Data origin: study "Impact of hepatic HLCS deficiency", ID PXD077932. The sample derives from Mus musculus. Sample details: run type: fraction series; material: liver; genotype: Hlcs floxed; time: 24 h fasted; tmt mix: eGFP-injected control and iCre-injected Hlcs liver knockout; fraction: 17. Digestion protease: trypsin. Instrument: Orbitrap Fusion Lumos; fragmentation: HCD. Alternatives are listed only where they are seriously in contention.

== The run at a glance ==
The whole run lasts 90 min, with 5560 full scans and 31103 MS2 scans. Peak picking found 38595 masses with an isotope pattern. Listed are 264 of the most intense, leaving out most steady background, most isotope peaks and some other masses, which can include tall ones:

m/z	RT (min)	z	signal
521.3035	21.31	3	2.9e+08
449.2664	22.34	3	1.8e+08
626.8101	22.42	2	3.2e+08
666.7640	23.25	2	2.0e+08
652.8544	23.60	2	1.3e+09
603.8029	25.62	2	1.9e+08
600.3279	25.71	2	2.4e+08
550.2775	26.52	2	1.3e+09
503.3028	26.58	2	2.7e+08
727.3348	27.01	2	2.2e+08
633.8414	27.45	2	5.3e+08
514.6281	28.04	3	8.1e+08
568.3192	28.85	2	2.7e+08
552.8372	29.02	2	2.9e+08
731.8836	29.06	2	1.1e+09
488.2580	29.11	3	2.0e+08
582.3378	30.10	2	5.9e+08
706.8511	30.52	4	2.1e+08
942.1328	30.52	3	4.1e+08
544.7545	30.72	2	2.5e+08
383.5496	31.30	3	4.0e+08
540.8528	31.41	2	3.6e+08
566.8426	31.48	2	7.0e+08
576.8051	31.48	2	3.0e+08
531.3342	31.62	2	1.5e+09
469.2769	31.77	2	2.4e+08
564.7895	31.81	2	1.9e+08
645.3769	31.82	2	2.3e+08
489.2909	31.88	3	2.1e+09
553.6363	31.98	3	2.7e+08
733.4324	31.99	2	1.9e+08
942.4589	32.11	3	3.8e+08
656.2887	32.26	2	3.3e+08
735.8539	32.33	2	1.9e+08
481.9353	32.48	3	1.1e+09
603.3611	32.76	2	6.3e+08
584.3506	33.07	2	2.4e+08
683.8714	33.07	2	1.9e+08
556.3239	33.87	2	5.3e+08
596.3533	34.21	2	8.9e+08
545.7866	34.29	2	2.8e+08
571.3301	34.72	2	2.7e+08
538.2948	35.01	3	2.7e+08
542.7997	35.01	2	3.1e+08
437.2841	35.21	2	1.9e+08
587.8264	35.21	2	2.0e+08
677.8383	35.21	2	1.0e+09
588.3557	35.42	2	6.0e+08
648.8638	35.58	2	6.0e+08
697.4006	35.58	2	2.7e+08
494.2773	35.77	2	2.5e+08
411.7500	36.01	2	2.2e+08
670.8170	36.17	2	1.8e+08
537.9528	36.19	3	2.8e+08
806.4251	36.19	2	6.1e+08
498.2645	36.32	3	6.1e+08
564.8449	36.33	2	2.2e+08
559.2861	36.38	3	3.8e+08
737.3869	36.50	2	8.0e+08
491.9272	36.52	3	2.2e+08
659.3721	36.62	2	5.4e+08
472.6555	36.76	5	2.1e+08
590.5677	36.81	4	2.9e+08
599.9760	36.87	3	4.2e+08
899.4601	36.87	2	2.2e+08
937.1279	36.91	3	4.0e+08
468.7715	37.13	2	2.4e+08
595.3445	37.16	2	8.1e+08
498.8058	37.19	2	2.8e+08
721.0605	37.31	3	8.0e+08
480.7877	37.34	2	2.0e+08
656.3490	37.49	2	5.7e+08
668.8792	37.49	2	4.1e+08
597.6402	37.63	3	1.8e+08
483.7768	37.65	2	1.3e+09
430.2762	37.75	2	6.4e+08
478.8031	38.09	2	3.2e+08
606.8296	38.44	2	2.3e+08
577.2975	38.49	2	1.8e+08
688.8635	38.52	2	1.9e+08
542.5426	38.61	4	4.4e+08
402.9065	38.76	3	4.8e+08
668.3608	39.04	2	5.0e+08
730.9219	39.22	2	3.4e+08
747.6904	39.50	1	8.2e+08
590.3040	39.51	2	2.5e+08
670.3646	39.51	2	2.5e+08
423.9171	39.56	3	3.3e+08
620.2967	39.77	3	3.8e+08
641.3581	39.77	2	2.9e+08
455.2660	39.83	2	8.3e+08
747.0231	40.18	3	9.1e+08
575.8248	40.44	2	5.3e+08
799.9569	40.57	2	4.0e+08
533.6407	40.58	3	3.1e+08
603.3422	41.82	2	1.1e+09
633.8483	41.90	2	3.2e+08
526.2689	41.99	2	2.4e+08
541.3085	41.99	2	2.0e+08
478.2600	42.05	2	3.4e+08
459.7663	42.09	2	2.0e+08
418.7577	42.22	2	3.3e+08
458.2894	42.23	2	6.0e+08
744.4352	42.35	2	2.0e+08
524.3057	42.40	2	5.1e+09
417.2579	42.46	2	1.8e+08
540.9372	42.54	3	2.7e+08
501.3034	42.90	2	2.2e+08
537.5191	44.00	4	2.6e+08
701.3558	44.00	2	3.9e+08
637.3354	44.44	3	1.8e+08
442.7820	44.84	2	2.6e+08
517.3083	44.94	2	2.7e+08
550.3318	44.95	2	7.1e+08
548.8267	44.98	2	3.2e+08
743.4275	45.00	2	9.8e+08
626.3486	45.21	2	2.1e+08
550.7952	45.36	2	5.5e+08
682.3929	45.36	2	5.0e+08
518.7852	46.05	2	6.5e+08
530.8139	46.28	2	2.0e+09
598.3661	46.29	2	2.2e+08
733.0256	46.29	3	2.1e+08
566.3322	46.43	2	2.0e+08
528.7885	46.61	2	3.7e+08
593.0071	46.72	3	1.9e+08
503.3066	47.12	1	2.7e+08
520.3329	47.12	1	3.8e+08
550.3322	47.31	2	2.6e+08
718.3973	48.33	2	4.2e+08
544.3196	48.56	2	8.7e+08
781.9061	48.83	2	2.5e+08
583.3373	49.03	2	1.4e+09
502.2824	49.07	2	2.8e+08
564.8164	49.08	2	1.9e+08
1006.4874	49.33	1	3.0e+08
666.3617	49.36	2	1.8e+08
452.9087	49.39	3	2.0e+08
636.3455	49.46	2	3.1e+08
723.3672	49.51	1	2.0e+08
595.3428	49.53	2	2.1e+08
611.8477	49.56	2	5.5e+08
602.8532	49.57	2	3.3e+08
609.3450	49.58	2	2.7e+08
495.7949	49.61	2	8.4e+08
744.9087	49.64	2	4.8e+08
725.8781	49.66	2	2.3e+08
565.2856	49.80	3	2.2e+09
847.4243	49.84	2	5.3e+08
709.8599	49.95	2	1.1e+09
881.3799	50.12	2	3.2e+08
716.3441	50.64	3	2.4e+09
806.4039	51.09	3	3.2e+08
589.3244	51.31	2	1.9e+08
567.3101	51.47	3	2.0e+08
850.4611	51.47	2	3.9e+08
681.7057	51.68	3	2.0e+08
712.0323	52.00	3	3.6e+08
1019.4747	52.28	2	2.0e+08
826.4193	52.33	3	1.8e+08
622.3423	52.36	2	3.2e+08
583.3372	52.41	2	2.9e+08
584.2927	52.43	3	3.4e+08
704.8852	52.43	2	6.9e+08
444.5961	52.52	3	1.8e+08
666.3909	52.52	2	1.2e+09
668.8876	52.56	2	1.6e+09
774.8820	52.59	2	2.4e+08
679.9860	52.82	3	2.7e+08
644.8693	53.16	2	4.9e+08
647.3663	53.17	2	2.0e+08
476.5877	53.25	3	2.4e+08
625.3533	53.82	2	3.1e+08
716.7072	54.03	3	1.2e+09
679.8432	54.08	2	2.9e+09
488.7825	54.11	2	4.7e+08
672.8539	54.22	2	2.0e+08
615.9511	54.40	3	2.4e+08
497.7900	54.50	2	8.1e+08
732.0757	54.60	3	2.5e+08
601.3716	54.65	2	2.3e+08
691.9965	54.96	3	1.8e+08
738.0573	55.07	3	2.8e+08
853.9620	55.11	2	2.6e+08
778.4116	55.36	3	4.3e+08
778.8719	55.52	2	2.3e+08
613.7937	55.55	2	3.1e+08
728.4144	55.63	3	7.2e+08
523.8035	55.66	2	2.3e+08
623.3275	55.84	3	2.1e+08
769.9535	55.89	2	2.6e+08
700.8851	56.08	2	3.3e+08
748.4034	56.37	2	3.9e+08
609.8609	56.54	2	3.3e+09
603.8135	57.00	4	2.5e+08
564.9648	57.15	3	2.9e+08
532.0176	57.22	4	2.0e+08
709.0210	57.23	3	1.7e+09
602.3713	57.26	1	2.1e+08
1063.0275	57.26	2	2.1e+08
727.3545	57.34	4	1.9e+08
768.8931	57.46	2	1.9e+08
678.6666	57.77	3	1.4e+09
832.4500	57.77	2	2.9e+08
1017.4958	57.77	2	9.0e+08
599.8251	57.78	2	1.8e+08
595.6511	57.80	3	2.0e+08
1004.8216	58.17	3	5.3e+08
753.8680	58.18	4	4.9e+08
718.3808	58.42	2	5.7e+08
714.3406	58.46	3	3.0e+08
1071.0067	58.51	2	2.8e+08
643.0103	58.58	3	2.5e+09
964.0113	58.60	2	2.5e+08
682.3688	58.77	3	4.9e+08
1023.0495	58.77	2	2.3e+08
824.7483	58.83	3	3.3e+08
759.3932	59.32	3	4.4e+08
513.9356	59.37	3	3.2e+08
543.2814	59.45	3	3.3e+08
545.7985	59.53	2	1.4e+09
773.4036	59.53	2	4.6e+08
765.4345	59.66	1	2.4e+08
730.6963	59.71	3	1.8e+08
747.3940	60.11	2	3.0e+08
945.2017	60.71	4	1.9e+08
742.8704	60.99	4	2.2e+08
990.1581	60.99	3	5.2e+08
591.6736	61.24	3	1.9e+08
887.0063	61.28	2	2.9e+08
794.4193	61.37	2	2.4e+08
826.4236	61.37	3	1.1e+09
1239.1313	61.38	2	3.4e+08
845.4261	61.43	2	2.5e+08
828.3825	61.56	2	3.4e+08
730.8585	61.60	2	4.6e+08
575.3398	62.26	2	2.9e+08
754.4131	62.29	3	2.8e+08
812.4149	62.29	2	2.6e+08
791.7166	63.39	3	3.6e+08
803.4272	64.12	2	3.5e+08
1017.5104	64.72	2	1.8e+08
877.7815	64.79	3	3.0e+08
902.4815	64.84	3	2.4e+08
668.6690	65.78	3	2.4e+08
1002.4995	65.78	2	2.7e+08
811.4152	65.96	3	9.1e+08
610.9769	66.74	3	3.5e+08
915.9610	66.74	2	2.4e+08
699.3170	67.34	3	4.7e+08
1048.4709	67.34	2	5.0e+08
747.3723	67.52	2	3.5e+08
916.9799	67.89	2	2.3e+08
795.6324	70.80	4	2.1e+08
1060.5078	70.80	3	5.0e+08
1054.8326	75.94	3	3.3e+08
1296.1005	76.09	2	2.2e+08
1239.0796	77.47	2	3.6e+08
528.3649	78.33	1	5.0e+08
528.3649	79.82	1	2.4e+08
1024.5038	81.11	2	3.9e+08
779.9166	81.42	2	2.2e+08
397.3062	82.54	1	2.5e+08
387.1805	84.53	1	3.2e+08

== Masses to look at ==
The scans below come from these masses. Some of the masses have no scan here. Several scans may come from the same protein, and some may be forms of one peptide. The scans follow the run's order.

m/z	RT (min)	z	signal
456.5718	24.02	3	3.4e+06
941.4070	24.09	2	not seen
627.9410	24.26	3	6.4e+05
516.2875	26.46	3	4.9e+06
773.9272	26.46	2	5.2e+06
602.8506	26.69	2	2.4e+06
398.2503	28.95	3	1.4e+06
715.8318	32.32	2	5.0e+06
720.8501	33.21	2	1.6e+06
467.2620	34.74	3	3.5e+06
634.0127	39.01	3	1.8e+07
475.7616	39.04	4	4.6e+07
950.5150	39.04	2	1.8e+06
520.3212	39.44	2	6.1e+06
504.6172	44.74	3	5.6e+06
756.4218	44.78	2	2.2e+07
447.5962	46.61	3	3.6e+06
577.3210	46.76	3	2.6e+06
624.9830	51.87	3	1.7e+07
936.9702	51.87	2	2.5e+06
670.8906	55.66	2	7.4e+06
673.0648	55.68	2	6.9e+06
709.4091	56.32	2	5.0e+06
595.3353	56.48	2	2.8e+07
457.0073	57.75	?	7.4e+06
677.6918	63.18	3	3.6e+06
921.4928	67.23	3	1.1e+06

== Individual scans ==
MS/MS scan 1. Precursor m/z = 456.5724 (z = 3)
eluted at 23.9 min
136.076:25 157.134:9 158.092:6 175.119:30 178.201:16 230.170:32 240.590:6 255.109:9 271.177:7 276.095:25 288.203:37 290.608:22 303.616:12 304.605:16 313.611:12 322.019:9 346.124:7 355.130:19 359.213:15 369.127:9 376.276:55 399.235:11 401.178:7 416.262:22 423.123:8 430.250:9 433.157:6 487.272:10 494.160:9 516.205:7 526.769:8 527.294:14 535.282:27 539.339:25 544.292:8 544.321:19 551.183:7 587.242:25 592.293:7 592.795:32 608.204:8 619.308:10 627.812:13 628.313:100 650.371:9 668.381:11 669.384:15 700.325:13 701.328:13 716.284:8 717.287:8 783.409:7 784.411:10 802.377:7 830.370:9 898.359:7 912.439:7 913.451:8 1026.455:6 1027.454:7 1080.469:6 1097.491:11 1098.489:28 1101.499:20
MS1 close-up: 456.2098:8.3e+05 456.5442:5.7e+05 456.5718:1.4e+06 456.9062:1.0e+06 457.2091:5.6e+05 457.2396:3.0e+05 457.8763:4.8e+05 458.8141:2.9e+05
Labelled peaks: 136.076 -> imm Y; 157.134 -> a2; 230.170 -> whole tag; 376.276 -> y1; 539.339 -> y2; 592.293 -> y7++; 627.812 -> y8++; 650.371 -> y3-H2O; 668.381 -> y3; 700.325 -> b6; 783.409 -> y4
Possible identities:
- IADREDEYK(+229.16) - 99%

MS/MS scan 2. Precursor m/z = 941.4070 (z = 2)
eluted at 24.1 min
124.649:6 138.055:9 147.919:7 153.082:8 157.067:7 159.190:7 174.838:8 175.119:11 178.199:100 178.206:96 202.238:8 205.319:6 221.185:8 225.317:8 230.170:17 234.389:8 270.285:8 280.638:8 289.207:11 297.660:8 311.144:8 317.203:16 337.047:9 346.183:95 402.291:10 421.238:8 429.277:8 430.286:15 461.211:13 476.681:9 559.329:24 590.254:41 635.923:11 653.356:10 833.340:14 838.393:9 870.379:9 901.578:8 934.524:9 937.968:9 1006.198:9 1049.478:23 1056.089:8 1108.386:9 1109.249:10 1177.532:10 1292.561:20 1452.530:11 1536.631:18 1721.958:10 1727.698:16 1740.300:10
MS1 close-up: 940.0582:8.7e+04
Labelled peaks: 175.119 -> y1; 230.170 -> whole tag; 289.207 -> a1; 317.203 -> b1; 346.183 -> y3; 402.291 -> a2; 430.286 -> b2; 461.211 -> y4; 559.329 -> b3; 590.254 -> y5; 833.340 -> y7; 1049.478 -> b7; 1177.532 -> b8; 1292.561 -> b9; 1452.530 -> y12; 1536.631 -> b11
Possible identities:
- (+229.16)-SIEQSC(+57.02)DQDEN(+0.98)GNR - 99%

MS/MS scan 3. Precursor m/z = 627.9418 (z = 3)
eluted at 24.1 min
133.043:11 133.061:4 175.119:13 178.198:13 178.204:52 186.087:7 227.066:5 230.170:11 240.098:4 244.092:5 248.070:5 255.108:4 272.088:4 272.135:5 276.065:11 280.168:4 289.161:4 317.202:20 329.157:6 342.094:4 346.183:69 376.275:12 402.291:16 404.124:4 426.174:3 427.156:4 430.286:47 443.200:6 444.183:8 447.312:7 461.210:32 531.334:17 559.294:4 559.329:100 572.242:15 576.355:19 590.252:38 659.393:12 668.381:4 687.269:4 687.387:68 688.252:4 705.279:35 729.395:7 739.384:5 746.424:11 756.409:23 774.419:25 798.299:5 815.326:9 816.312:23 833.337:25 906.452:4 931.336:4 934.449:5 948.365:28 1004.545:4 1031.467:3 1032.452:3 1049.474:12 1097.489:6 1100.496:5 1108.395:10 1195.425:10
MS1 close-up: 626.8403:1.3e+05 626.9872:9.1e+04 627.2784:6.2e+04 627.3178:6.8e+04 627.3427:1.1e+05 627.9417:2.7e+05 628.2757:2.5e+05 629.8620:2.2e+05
The same neutral mass as scan 2, in a different charge state and at about the same time. The peaks in common include that scan's b2, b3, b7, y1, y3, y4, y5 and y7.
Labelled peaks: 133.043 -> imm C(cam); 175.119 -> y1; 230.170 -> whole tag; 244.092 -> int DQ; 248.070 -> int SC(+57.02); 272.135 -> y2-NH3; 276.065 -> int C(+57.02)D; 289.161 -> y2; 317.202 -> b1; 329.157 -> y3-NH3; 346.183 -> y3; 402.291 -> a2; 404.124 -> int C(+57.02)DQ; 430.286 -> b2; 443.200 -> y4-H2O; 444.183 -> y4-NH3; 461.210 -> y4; 531.334 -> a3; 559.329 -> b3; 572.242 -> y5-H2O; 590.252 -> y5; 659.393 -> a4; 687.269 -> y6-H2O; 687.387 -> b4; 688.252 -> y6-NH3; 705.279 -> y6; 746.424 -> a5; 756.409 -> b5-H2O; 774.419 -> b5; 815.326 -> y7-H2O; 816.312 -> y7-NH3; 833.337 -> y7; 906.452 -> a6; 931.336 -> y8-NH3; 934.449 -> b6; 948.365 -> y8; 1031.467 -> b7-H2O; 1032.452 -> b7-NH3; 1049.474 -> b7; 1108.395 -> y9; 1195.425 -> y10
Possible identities:
- (+229.16)-SIEQSC(+57.02)DQDEN(+0.98)GNR - 99%

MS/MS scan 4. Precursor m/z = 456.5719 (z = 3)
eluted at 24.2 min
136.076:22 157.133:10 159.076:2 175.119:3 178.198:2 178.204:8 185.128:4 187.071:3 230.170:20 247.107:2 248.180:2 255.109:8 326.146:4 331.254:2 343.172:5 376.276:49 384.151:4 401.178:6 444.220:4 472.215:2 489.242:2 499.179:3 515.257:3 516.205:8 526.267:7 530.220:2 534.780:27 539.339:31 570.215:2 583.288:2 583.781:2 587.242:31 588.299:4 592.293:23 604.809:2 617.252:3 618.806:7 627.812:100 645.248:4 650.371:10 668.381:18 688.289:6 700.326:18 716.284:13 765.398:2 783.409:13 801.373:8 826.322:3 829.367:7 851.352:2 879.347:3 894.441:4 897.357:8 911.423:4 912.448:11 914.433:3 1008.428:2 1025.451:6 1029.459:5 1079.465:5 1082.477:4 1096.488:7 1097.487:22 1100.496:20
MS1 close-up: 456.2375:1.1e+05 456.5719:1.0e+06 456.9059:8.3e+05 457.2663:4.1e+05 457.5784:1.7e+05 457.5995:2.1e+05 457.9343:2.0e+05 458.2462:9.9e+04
The same precursor as scan 1 and at about the same time. Recurring here: that scan's b6, y1, y2, y3, y4, y7++ and y8++.
Labelled peaks: 136.076 -> imm Y; 157.133 -> a2; 159.076 -> int AD-CO; 185.128 -> b2; 187.071 -> int AD; 230.170 -> whole tag; 343.172 -> int ADR; 376.276 -> y1; 401.178 -> int DRE; 472.215 -> int ADRE; 516.205 -> int DRED; 526.267 -> y6-NH3++; 530.220 -> int REDE; 534.780 -> y6++; 539.339 -> y2; 583.288 -> y7-H2O++; 583.781 -> y7-NH3++; 592.293 -> y7++; 618.806 -> y8-H2O++; 627.812 -> y8++; 650.371 -> y3-H2O; 668.381 -> y3; 700.326 -> b6; 765.398 -> y4-H2O; 783.409 -> y4; 801.373 -> a7; 829.367 -> b7; 894.441 -> y5-H2O; 912.448 -> y5
Possible identities:
- IADREDEYK(+229.16) - 99%

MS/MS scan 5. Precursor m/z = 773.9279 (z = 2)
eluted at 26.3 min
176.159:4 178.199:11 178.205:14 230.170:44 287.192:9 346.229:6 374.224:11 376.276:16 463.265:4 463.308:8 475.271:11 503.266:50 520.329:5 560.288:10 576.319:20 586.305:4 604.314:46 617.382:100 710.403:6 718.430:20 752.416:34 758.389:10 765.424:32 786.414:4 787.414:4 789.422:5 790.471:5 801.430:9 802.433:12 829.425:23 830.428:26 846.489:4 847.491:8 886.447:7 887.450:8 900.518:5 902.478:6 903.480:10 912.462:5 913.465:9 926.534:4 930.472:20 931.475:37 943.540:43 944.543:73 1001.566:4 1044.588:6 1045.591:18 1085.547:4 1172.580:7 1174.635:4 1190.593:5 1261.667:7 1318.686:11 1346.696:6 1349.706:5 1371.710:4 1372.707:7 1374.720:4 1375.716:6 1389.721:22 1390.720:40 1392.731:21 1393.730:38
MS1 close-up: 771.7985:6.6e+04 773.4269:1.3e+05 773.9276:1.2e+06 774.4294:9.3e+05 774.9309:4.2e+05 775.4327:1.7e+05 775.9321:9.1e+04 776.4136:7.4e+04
Labelled peaks: 230.170 -> whole tag; 287.192 -> b1; 346.229 -> a2; 374.224 -> b2; 376.276 -> y1; 463.265 -> y8-H2O++; 463.308 -> y2; 475.271 -> a3; 503.266 -> b3; 520.329 -> y3; 576.319 -> a4; 586.305 -> b4-H2O; 604.314 -> b4; 617.382 -> y4; 718.430 -> y5; 758.389 -> b6; 801.430 -> a7; 829.425 -> b7; 846.489 -> y7; 902.478 -> a8; 912.462 -> b8-H2O; 930.472 -> b8; 943.540 -> y8; 1044.588 -> y9
Possible identities:
- (+229.16)-GSETPGATPGSK(+229.16) - 99%

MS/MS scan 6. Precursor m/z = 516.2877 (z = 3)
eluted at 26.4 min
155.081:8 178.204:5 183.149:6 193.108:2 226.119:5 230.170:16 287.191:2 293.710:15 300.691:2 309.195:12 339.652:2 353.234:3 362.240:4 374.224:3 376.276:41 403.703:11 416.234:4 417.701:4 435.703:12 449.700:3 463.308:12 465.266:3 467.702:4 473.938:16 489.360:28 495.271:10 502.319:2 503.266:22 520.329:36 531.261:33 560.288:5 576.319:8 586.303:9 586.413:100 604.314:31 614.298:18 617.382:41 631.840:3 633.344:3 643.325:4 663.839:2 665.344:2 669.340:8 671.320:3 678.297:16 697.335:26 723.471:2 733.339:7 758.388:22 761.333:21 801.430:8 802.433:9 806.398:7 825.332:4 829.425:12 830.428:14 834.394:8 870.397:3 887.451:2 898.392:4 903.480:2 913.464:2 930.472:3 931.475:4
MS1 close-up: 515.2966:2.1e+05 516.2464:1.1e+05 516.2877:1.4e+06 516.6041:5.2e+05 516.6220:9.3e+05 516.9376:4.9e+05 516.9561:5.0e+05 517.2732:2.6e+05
The same neutral mass as scan 5, at another charge and at about the same time. The peaks in common include that scan's b4, b6, b7, b8, y1, y2, y3 and y4.
Labelled peaks: 226.119 -> int PGA; 230.170 -> whole tag; 287.191 -> b1; 309.195 -> y4++; 374.224 -> b2; 376.276 -> y1; 463.308 -> y2; 502.319 -> y3-H2O; 503.266 -> b3; 520.329 -> y3; 576.319 -> a4; 586.303 -> b4-H2O; 604.314 -> b4; 617.382 -> y4; 758.388 -> b6; 801.430 -> a7; 829.425 -> b7; 930.472 -> b8
Possible identities:
- (+229.16)-GSETPGATPGSK(+229.16) - 99%
Probable second peptide in the scan: (+229.16)-GEDM(+15.99)M(+15.99)HPLK(+229.16) [z=3] - 416.234 -> b2; 489.360 -> y2; 531.261 -> b3; 586.413 -> y3; 678.297 -> b4; 723.471 -> y4; 825.332 -> b5

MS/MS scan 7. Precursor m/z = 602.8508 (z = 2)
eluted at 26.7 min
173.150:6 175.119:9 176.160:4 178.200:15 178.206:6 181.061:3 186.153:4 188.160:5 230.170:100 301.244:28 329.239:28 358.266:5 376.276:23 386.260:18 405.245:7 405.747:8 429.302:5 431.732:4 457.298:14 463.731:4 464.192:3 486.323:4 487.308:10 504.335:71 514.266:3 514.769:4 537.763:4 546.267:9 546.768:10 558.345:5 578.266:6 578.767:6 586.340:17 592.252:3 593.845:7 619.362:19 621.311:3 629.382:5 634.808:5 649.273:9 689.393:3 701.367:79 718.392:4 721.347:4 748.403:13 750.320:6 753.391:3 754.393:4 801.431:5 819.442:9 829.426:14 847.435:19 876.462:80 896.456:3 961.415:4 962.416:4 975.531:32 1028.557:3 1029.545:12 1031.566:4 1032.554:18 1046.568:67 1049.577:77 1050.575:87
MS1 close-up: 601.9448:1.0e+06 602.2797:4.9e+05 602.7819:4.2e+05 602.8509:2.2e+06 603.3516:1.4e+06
Labelled peaks: 230.170 -> whole tag; 301.244 -> a1; 329.239 -> b1; 358.266 -> a2; 376.276 -> y1; 386.260 -> b2; 429.302 -> a3; 457.298 -> b3; 486.323 -> y2-H2O; 487.308 -> y2-NH3; 504.335 -> y2; 558.345 -> a4; 586.340 -> b4; 593.845 -> parent-H2O++; 619.362 -> y3; 701.367 -> b5; 748.403 -> y4; 801.431 -> y5-H2O; 819.442 -> y5; 829.426 -> b6; 876.462 -> y6
Possible identities:
- (+229.16)-VGAEDQK(+229.16) - 99%

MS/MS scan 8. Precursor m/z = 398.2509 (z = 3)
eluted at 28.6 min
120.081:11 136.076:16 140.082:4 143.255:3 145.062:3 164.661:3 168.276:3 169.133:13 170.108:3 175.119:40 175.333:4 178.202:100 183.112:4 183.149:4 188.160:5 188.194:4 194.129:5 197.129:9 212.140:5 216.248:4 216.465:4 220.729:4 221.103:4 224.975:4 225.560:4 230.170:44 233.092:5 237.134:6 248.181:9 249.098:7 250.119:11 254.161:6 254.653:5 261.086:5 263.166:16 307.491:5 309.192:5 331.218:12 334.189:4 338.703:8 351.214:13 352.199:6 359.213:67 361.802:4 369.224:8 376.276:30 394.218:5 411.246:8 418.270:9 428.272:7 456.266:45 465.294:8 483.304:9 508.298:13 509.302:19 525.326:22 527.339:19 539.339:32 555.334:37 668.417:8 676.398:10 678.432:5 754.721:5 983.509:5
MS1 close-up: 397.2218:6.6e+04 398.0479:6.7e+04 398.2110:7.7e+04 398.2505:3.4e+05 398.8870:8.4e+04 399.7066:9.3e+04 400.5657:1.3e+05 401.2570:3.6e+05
Labelled peaks: 175.119 -> y1; 230.170 -> whole tag; 254.653 -> y4-NH3++; 263.166 -> y4++; 331.218 -> y2; 351.214 -> int PPR; 359.213 -> b1; 411.246 -> y3-NH3; 428.272 -> y3; 456.266 -> b2; 508.298 -> y4-NH3; 525.326 -> y4; 527.339 -> a3; 555.334 -> b3; 668.417 -> b4
Possible identities:
- (+229.16)-EPVLPPRR - 99%

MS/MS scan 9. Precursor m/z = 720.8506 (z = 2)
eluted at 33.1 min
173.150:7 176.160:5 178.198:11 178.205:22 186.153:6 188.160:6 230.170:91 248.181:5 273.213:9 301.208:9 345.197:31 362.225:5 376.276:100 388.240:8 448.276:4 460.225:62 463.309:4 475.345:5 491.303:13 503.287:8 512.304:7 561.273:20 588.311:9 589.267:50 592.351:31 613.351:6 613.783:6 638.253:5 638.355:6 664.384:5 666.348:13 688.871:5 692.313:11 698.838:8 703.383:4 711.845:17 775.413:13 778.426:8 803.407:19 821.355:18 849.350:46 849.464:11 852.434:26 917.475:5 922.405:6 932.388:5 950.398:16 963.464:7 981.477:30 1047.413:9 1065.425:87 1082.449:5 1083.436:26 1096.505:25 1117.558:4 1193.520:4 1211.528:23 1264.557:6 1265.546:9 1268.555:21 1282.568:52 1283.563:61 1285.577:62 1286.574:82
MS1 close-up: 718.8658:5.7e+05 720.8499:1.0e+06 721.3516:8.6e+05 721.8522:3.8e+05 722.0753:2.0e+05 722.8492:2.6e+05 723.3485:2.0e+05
Labelled peaks: 230.170 -> whole tag; 345.197 -> b1; 376.276 -> y1; 460.225 -> b2; 491.303 -> y2; 561.273 -> a3; 589.267 -> b3; 592.351 -> y3; 703.383 -> y4-H2O; 711.845 -> parent-H2O++; 821.355 -> a5; 849.350 -> b5; 852.434 -> y5; 922.405 -> a6; 932.388 -> b6-H2O; 950.398 -> b6; 963.464 -> y6-H2O; 981.477 -> y6; 1047.413 -> b7-H2O; 1065.425 -> b7; 1096.505 -> y7
Possible identities:
- (+229.16)-DDEMETDK(+229.16) - 99%

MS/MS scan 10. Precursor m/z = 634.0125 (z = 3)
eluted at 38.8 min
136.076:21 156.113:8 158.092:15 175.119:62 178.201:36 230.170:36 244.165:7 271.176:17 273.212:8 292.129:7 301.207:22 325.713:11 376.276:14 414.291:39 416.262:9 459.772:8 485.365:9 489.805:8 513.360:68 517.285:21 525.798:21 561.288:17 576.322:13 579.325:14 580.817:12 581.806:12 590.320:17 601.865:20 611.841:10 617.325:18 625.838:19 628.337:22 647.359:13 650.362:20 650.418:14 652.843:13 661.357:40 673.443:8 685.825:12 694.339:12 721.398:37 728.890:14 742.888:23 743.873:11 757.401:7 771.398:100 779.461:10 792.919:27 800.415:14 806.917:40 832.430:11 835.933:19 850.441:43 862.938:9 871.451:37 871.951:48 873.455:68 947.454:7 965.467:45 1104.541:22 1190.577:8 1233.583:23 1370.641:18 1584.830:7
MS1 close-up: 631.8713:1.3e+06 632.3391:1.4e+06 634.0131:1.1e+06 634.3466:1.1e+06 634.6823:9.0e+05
Labelled peaks: 136.076 -> imm Y; 158.092 -> y1-NH3; 175.119 -> y1; 230.170 -> whole tag; 271.176 -> y2-NH3; 273.212 -> a1; 292.129 -> int AYG; 301.207 -> b1; 325.713 -> b4++; 414.291 -> b2; 416.262 -> y4; 459.772 -> b6-NH3++; 485.365 -> a3; 513.360 -> b3; 517.285 -> b7-NH3++; 525.798 -> b7++; 561.288 -> y10++; 579.325 -> y5; 581.806 -> b8-NH3++; 590.320 -> b8++; 617.325 -> b9-NH3++; 625.838 -> b9++; 628.337 -> parent-NH3+++; 650.362 -> y6; 650.418 -> b4; 652.843 -> b10-NH3++; 661.357 -> b10++; 685.825 -> y12-NH3++; 694.339 -> y12++; 721.398 -> y7; 742.888 -> b11++; 743.873 -> y13++; 771.398 -> b12++; 779.461 -> b5; 800.415 -> y14++; 806.917 -> b13++; 832.430 -> y8-H2O; 850.441 -> y8; 947.454 -> y9-H2O; 965.467 -> y9; 1104.541 -> y10-NH3; 1233.583 -> y11-NH3; 1370.641 -> y12-NH3
Possible identities:
- (+229.16)-ALVHERDEAAYGALR - 99%

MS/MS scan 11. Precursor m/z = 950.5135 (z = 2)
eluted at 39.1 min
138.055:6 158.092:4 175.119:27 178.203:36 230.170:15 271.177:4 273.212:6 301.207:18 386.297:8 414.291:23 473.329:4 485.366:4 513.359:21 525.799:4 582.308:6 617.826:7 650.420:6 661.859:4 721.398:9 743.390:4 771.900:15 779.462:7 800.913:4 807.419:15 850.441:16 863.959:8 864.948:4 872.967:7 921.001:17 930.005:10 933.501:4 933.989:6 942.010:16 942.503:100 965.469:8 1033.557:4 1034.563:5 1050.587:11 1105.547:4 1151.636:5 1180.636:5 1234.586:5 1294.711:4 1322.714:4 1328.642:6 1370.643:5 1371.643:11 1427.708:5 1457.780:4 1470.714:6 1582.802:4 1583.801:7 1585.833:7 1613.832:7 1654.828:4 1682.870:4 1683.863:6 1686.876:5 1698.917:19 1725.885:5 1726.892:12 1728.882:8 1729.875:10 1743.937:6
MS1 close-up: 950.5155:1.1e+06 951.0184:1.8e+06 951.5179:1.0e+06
The same neutral mass as scan 10, at another charge and at about the same time. The peaks in common include scan 10's b3, b4, b5, b7++, y1, y7, y8 and y9.
Labelled peaks: 158.092 -> y1-NH3; 175.119 -> y1; 230.170 -> whole tag; 271.177 -> y2-NH3; 273.212 -> a1; 301.207 -> b1; 386.297 -> a2; 414.291 -> b2; 485.366 -> a3; 513.359 -> b3; 525.799 -> b7++; 650.420 -> b4; 721.398 -> y7; 779.462 -> b5; 850.441 -> y8; 942.010 -> parent-NH3++; 965.469 -> y9; 1033.557 -> b7-NH3; 1034.563 -> b7-NH3 isotope; 1050.587 -> b7; 1370.643 -> y12-NH3; 1582.802 -> y14-NH3
Possible identities:
- (+229.16)-ALVHERDEAAYGALR - 99%

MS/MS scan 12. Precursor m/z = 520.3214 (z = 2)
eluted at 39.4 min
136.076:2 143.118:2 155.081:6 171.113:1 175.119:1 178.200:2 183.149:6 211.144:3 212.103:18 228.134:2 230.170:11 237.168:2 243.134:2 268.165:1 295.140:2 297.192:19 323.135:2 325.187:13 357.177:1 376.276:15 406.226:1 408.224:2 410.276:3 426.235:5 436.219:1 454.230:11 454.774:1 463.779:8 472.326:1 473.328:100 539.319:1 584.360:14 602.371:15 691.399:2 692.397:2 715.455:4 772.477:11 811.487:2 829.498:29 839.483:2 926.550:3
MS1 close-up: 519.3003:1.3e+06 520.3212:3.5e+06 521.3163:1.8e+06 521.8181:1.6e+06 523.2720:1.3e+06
Labelled peaks: 143.118 -> int GL-CO; 155.081 -> int PG; 171.113 -> int GL; 183.149 -> a2; 211.144 -> b2; 212.103 -> int PGG; 228.134 -> int GGL; 230.170 -> whole tag; 243.134 -> int LE; 268.165 -> b3; 297.192 -> a4; 325.187 -> b4; 357.177 -> int GGLE; 376.276 -> y1; 454.230 -> int PGGLE; 454.774 -> y7-H2O++; 463.779 -> y7++; 473.328 -> y2; 584.360 -> y3-H2O; 602.371 -> y3; 715.455 -> y4; 772.477 -> y5; 811.487 -> y6-H2O; 829.498 -> y6; 926.550 -> y7
Possible identities:
- LPGGLEPK(+229.16) - 99%

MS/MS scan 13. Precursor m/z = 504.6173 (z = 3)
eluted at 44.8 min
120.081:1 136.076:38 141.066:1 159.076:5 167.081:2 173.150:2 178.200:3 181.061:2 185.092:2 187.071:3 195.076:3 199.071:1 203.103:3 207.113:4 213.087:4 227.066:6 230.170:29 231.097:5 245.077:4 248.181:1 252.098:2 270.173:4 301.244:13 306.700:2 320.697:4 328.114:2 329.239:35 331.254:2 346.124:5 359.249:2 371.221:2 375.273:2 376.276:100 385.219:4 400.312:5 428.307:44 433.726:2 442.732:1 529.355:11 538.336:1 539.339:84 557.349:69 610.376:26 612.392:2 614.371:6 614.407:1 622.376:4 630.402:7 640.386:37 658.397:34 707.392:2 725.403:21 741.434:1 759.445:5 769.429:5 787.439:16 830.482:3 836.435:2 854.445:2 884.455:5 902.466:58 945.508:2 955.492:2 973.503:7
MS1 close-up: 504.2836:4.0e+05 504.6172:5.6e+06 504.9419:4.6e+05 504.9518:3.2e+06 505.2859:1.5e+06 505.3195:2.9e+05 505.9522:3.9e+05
Labelled peaks: 136.076 -> imm Y; 159.076 -> int DA-CO; 187.071 -> int DA; 203.103 -> int ET-CO; 213.087 -> int ET-H2O; 227.066 -> int ED-H2O; 230.170 -> whole tag; 231.097 -> int ET; 245.077 -> int ED; 270.173 -> y2++; 301.244 -> a1; 328.114 -> int TED-H2O; 329.239 -> b1; 346.124 -> int TED; 359.249 -> y1-NH3; 376.276 -> y1; 400.312 -> a2; 428.307 -> b2; 529.355 -> a3; 539.339 -> y2; 557.349 -> b3; 610.376 -> y3; 630.402 -> a4; 640.386 -> b4-H2O; 658.397 -> b4; 707.392 -> y4-H2O; 725.403 -> y4; 759.445 -> a5; 769.429 -> b5-H2O; 787.439 -> b5; 836.435 -> y5-H2O; 854.445 -> y5; 884.455 -> b6-H2O; 902.466 -> b6; 945.508 -> a7; 955.492 -> y6; 973.503 -> b7
Possible identities:
- (+229.16)-VVETEDAYK(+229.16) - 99%

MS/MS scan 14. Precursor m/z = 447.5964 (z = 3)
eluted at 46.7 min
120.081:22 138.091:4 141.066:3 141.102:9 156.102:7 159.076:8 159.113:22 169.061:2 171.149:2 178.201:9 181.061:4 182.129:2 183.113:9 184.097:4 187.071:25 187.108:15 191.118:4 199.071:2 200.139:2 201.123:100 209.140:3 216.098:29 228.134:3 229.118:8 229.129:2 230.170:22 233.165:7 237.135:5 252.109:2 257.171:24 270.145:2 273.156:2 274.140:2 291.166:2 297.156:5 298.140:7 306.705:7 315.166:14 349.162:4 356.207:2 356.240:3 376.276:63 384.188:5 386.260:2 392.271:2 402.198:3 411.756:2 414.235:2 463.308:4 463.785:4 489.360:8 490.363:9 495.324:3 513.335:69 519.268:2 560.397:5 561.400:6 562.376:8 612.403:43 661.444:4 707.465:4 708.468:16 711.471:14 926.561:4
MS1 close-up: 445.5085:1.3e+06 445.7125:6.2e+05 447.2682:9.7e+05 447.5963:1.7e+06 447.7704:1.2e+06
Labelled peaks: 159.113 -> int SV-CO; 187.108 -> int SV; 200.139 -> int QV-CO; 201.123 -> a2; 209.140 -> int VH-CO; 216.098 -> int SQ; 228.134 -> int QV; 229.118 -> b2; 230.170 -> whole tag; 237.135 -> int VH; 257.171 -> y2++; 274.140 -> int SVS; 297.156 -> int VSQ-H2O; 298.140 -> b3-H2O; 306.705 -> y3++; 315.166 -> int VSQ; 356.240 -> y4++; 376.276 -> y1; 402.198 -> int SVSQ; 411.756 -> y5-NH3++; 414.235 -> int VSQV; 463.785 -> y6++; 495.324 -> y2-H2O; 513.335 -> y2; 612.403 -> y3; 711.471 -> y4; 926.561 -> y6
Possible identities:
- DLSVSQVVHK(+229.16) - 99%

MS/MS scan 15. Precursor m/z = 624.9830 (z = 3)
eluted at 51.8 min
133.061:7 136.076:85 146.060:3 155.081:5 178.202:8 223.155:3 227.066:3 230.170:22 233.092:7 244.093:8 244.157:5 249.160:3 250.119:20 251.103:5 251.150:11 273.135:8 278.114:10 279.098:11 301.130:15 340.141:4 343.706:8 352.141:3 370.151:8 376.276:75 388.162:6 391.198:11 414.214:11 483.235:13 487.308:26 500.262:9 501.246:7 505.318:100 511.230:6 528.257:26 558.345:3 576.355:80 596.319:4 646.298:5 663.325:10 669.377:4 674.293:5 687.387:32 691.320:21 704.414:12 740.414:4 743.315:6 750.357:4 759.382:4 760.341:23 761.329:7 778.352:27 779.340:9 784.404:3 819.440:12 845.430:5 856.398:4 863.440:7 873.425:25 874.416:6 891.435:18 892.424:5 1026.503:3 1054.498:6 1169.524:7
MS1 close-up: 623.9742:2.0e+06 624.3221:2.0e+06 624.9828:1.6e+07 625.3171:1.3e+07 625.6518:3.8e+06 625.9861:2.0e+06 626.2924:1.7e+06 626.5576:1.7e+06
Labelled peaks: 136.076 -> imm Y; 223.155 -> int LH-CO; 230.170 -> whole tag; 233.092 -> int YS-H2O; 244.093 -> int DQ; 244.157 -> y2-H2O++; 250.119 -> a2; 251.103 -> int YS; 251.150 -> int LH; 273.135 -> int HY-CO; 278.114 -> b2; 279.098 -> int YD; 301.130 -> int HY; 343.706 -> y4-H2O++; 370.151 -> int HYS-H2O; 376.276 -> y1; 388.162 -> int HYS; 391.198 -> b3; 414.214 -> int YLH; 487.308 -> y2-H2O; 500.262 -> a4; 501.246 -> int LHYS; 505.318 -> y2; 511.230 -> b4-NH3; 528.257 -> b4; 558.345 -> y3-H2O; 576.355 -> y3; 663.325 -> a5; 674.293 -> b5-NH3; 687.387 -> y4-NH3; 691.320 -> b5; 704.414 -> y4; 750.357 -> a6; 760.341 -> b6-H2O; 761.329 -> b6-NH3; 778.352 -> b6; 819.440 -> y5; 863.440 -> a7; 873.425 -> b7-H2O; 874.416 -> b7-NH3; 891.435 -> b7; 1026.503 -> a8; 1054.498 -> b8; 1169.524 -> b9
Possible identities:
- NYLHYSLYDQAEK(+229.16) - 99%

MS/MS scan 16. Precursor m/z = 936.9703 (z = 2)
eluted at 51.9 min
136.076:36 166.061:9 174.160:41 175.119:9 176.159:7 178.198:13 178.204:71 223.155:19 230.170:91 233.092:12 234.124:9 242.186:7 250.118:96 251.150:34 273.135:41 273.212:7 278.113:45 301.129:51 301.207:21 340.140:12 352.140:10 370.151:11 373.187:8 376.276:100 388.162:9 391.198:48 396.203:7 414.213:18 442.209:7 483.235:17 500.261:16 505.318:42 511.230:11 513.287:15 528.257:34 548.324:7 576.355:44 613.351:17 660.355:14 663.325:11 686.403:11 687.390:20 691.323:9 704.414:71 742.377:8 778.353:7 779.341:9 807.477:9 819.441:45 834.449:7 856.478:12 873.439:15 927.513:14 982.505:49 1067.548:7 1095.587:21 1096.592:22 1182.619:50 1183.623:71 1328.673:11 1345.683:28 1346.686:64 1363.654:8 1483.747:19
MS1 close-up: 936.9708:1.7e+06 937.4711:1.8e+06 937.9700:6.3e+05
The same neutral mass as scan 15, in a different charge state and at about the same time. The peaks in common include that scan's b4, b5, b6, y1, y2, y3, y4 and y5.
Labelled peaks: 136.076 -> imm Y; 223.155 -> int LH-CO; 230.170 -> whole tag; 250.118 -> a2; 251.150 -> int LH; 273.135 -> int HY-CO; 278.113 -> b2; 301.129 -> int HY; 370.151 -> int HYS-H2O; 373.187 -> b3-H2O; 376.276 -> y1; 388.162 -> int HYS; 391.198 -> b3; 414.213 -> int YLH; 500.261 -> a4; 505.318 -> y2; 511.230 -> b4-NH3; 528.257 -> b4; 576.355 -> y3; 663.325 -> a5; 686.403 -> y4-H2O; 687.390 -> y4-NH3; 691.323 -> b5; 704.414 -> y4; 778.353 -> b6; 819.441 -> y5; 982.505 -> y6; 1095.587 -> y7; 1096.592 -> y7 isotope; 1182.619 -> y8; 1183.623 -> y8 isotope; 1345.683 -> y9
Possible identities:
- NYLHYSLYDQAEK(+229.16) - 99%

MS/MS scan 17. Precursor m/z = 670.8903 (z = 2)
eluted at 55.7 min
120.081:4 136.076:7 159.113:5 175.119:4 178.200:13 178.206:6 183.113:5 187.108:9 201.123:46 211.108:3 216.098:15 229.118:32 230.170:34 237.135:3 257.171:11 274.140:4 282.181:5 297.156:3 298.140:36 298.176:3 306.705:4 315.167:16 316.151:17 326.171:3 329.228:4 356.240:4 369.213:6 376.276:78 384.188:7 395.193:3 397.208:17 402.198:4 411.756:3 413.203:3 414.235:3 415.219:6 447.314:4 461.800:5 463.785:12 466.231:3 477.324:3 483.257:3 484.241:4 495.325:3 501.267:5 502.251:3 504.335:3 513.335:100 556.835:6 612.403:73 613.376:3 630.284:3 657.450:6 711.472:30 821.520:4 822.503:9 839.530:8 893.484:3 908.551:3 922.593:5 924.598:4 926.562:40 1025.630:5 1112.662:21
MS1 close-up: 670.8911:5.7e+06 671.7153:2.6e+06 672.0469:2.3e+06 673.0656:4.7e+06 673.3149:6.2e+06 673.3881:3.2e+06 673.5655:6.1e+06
The same neutral mass as scan 14, in a different charge state, but 9 min later. The peaks in common include that scan's b2, y1, y2, y3, y4, y6 and y6++.
Labelled peaks: 159.113 -> int SV-CO; 187.108 -> int SV; 201.123 -> a2; 211.108 -> b2-H2O; 216.098 -> int SQ; 229.118 -> b2; 230.170 -> whole tag; 237.135 -> int VH; 274.140 -> int SVS; 297.156 -> int VSQ-H2O; 298.140 -> b3-H2O; 315.167 -> int VSQ; 316.151 -> b3; 376.276 -> y1; 397.208 -> b4-H2O; 402.198 -> int SVSQ; 411.756 -> y5-NH3++; 414.235 -> int VSQV; 415.219 -> b4; 463.785 -> y6++; 483.257 -> b9++; 484.241 -> b5-H2O; 495.325 -> y2-H2O; 502.251 -> b5; 513.335 -> y2; 556.835 -> y8++; 612.403 -> y3; 613.376 -> y9++; 711.472 -> y4; 822.503 -> y5-NH3; 839.530 -> y5; 908.551 -> y6-H2O; 926.562 -> y6; 1025.630 -> y7; 1112.662 -> y8
Possible identities:
- DLSVSQVVHK(+229.16) - 99%

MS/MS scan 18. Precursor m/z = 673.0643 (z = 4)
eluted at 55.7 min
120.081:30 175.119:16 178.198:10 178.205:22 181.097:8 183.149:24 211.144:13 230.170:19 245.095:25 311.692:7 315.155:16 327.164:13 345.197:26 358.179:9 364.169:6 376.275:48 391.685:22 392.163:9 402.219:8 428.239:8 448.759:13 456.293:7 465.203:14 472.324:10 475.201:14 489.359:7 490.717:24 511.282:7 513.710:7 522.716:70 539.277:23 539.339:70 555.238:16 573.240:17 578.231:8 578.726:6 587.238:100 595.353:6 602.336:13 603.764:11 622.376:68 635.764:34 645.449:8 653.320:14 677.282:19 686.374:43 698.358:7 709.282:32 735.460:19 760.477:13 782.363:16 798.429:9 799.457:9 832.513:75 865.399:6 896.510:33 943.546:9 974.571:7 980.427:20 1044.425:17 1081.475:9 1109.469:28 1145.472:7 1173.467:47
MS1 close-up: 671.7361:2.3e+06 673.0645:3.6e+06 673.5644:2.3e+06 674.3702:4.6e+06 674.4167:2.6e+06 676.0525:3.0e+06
Labelled peaks: no ion series assigned
Possible identities: unknown

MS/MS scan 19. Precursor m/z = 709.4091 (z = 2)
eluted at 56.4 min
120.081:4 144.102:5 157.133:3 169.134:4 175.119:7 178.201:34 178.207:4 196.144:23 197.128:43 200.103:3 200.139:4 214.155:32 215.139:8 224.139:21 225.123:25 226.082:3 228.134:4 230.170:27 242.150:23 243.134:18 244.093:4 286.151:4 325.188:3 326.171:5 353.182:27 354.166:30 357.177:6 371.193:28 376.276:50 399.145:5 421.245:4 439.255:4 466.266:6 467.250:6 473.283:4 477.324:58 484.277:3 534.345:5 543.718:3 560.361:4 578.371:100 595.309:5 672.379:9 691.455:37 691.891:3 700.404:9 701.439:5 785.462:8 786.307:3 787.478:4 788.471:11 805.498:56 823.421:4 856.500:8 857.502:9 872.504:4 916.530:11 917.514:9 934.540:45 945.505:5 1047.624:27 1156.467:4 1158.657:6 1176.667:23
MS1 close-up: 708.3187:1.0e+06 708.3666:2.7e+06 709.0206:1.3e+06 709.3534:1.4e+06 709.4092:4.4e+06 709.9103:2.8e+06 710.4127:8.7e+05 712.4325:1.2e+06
Labelled peaks: 197.128 -> int LT-H2O; 200.139 -> int NL-CO; 214.155 -> a2; 215.139 -> int LT; 224.139 -> b2-H2O; 225.123 -> b2-NH3; 226.082 -> int EN-H2O; 228.134 -> int NL; 230.170 -> whole tag; 242.150 -> b2; 243.134 -> int LE; 244.093 -> int EN; 353.182 -> b3-H2O; 354.166 -> b3-NH3; 357.177 -> int LEN; 371.193 -> b3; 376.276 -> y1; 466.266 -> b4-H2O; 467.250 -> b4-NH3; 477.324 -> y2; 484.277 -> b4; 560.361 -> y3-H2O; 578.371 -> y3; 595.309 -> b5-H2O; 691.455 -> y4; 700.404 -> parent-H2O++; 788.471 -> y5-NH3; 805.498 -> y5; 823.421 -> b7-NH3; 916.530 -> y6-H2O; 917.514 -> y6-NH3; 934.540 -> y6; 1047.624 -> y7; 1158.657 -> y8-H2O; 1176.667 -> y8
Possible identities:
- QLELENLTTK(+229.16) - 99%

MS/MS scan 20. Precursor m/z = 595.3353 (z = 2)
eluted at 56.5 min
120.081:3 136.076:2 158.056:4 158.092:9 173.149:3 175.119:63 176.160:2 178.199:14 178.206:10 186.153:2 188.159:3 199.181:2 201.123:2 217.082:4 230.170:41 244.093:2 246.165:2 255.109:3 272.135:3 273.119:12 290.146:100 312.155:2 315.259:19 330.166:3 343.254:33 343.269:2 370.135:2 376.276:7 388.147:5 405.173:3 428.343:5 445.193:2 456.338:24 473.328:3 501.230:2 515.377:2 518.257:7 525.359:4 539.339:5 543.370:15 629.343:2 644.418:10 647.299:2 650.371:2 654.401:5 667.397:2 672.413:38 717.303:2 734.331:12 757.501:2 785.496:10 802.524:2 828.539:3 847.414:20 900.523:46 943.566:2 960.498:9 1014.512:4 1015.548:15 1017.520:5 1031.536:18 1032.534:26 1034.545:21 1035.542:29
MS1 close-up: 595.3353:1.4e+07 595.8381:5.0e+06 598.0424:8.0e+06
Labelled peaks: 158.092 -> y1-NH3; 175.119 -> y1; 201.123 -> int IS; 217.082 -> int SE; 230.170 -> whole tag; 272.135 -> y2-H2O; 273.119 -> y2-NH3; 290.146 -> y2; 312.155 -> int ISE-H2O; 315.259 -> a1; 330.166 -> int ISE; 343.254 -> b1; 388.147 -> y3-NH3; 405.173 -> y3; 428.343 -> a2; 445.193 -> int SELD; 456.338 -> b2; 501.230 -> y4-NH3; 515.377 -> a3; 518.257 -> y4; 525.359 -> b3-H2O; 543.370 -> b3; 644.418 -> a4; 647.299 -> y5; 654.401 -> b4-H2O; 672.413 -> b4; 717.303 -> y6-NH3; 734.331 -> y6; 757.501 -> a5; 785.496 -> b5; 847.414 -> y7; 900.523 -> b6; 1015.548 -> b7
Possible identities:
- (+229.16)-LISELDDR - 99%

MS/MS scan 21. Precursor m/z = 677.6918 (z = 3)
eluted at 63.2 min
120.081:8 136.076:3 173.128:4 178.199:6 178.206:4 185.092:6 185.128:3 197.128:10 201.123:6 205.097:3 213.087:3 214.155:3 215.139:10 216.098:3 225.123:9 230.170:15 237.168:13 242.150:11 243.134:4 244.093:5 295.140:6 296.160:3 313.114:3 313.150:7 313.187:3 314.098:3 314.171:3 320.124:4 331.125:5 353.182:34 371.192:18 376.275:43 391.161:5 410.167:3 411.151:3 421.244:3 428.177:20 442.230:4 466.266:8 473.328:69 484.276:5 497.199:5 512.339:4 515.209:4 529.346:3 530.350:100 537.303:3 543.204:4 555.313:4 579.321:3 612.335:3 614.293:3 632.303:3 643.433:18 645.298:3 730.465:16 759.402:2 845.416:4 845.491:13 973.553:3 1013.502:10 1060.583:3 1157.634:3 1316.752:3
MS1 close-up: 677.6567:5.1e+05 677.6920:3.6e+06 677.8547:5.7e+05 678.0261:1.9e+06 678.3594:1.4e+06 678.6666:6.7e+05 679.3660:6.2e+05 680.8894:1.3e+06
Labelled peaks: 120.081 -> imm F; 173.128 -> int SL-CO; 185.092 -> int PS; 185.128 -> int LA; 201.123 -> int SL; 205.097 -> int GF; 213.087 -> int DP; 214.155 -> int LQ-CO; 215.139 -> a2; 216.098 -> int SQ; 225.123 -> b2-H2O; 230.170 -> whole tag; 237.168 -> y2++; 242.150 -> int LQ; 243.134 -> b2; 244.093 -> int QD; 295.140 -> int PSQ-H2O; 313.114 -> int SQD-H2O; 313.150 -> int PSQ; 313.187 -> int QLA; 320.124 -> int GFD; 331.125 -> int SQD; 353.182 -> b3-H2O; 371.192 -> b3; 376.275 -> y1; 391.161 -> int AGFD; 428.177 -> int DPSQ; 466.266 -> b4-H2O; 473.328 -> y2; 484.276 -> b4; 512.339 -> y3-H2O; 515.209 -> int PSQDS; 530.350 -> y3; 537.303 -> b5-H2O; 555.313 -> b5; 579.321 -> y9++; 612.335 -> b6; 643.433 -> y4; 730.465 -> y5; 759.402 -> b7; 845.491 -> y6; 973.553 -> y7; 1060.583 -> y8; 1157.634 -> y9
Possible identities:
- ELQLAGFDPSQDSLGPK(+229.16) - 99%

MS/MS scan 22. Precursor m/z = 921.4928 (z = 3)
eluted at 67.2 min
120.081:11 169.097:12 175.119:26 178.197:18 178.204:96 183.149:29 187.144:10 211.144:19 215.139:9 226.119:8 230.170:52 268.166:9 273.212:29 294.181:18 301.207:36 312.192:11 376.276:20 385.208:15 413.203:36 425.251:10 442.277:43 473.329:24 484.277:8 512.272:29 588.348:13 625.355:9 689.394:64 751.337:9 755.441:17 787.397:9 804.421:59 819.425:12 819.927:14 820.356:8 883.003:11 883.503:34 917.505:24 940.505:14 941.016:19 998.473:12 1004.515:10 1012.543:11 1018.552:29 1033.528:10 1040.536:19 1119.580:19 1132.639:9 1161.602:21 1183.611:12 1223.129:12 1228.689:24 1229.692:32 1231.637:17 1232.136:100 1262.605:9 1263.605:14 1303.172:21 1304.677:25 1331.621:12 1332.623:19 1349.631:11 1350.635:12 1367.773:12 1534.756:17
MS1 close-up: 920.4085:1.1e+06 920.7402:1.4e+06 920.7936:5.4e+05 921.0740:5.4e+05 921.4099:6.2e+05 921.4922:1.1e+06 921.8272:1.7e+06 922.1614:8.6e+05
Labelled peaks: 175.119 -> y1; 230.170 -> whole tag; 273.212 -> a1; 301.207 -> b1; 425.251 -> y4-NH3; 442.277 -> y4; 755.441 -> y7; 819.425 -> b15++; 819.927 -> b15++ isotope; 883.003 -> y16++; 998.473 -> b9; 1004.515 -> b18++; 1012.543 -> y9; 1223.129 -> y24-NH3++; 1231.637 -> y24++
Possible identities:
- (+229.16)-APQGGGGEDRELGLALQEALEPAVR - 90%

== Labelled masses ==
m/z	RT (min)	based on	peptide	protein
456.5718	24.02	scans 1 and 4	IADREDEYK(+229.16)	Sf3b1
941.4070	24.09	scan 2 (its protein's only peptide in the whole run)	(+229.16)-SIEQSC(+57.02)DQDEN(+0.98)GNR	Stx2 (rests on one peptide)
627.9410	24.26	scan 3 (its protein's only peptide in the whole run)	(+229.16)-SIEQSC(+57.02)DQDEN(+0.98)GNR	Stx2 (rests on one peptide)
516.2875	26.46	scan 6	(+229.16)-GSETPGATPGSK(+229.16)	Sf3b1
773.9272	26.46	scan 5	(+229.16)-GSETPGATPGSK(+229.16)	Sf3b1
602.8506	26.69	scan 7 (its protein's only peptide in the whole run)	(+229.16)-VGAEDQK(+229.16)	Dph5 (rests on one peptide)
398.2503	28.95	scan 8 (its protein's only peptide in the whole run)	(+229.16)-EPVLPPRR	Ndufb6 (rests on one peptide)
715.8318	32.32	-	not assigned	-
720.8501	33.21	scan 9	(+229.16)-DDEMETDK(+229.16)	Psme2
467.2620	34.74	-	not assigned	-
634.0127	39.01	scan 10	(+229.16)-ALVHERDEAAYGALR	Psme2
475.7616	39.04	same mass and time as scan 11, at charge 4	(+229.16)-ALVHERDEAAYGALR	Psme2
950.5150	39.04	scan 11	(+229.16)-ALVHERDEAAYGALR	Psme2
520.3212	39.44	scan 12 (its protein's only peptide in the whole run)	LPGGLEPK(+229.16)	Igfbp4 (rests on one peptide)
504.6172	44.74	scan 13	(+229.16)-VVETEDAYK(+229.16)	Rab35
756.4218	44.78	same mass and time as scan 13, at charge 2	(+229.16)-VVETEDAYK(+229.16)	Rab35
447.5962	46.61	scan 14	DLSVSQVVHK(+229.16)	Serpina3m
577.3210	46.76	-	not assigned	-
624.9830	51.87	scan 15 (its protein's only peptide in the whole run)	NYLHYSLYDQAEK(+229.16)	Psmd3 (rests on one peptide)
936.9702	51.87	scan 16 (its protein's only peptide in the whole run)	NYLHYSLYDQAEK(+229.16)	Psmd3 (rests on one peptide)
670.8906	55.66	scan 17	DLSVSQVVHK(+229.16)	Serpina3m
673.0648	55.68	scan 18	not assigned	-
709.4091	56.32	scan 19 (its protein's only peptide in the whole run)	QLELENLTTK(+229.16)	Ptpn1 (rests on one peptide)
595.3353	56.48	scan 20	(+229.16)-LISELDDR	Serpina3m
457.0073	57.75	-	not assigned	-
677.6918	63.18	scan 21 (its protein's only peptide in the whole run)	ELQLAGFDPSQDSLGPK(+229.16)	Slc26a1 (rests on one peptide)
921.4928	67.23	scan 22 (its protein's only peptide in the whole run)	(+229.16)-APQGGGGEDRELGLALQEALEPAVR	Exosc6 (rests on one peptide)

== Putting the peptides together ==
- Scans 1, 4, 5 and 6: 2 peptides of Splicing factor 3B subunit 1 (Sf3b1, Q99NB9). These scans cover residues 112-120 and 241-252 of its 1304 residues.
- Scans 9, 10 and 11: 2 peptides of Proteasome activator complex subunit 2 (Psme2, P97372). These scans cover residues 75-82 and 189-203 of its 239 residues.
- Scans 14, 17 and 20: 2 peptides of Serine protease inhibitor A3M (Serpina3m, Q03734). These scans cover residues 193-200 and 349-358 of its 418 residues.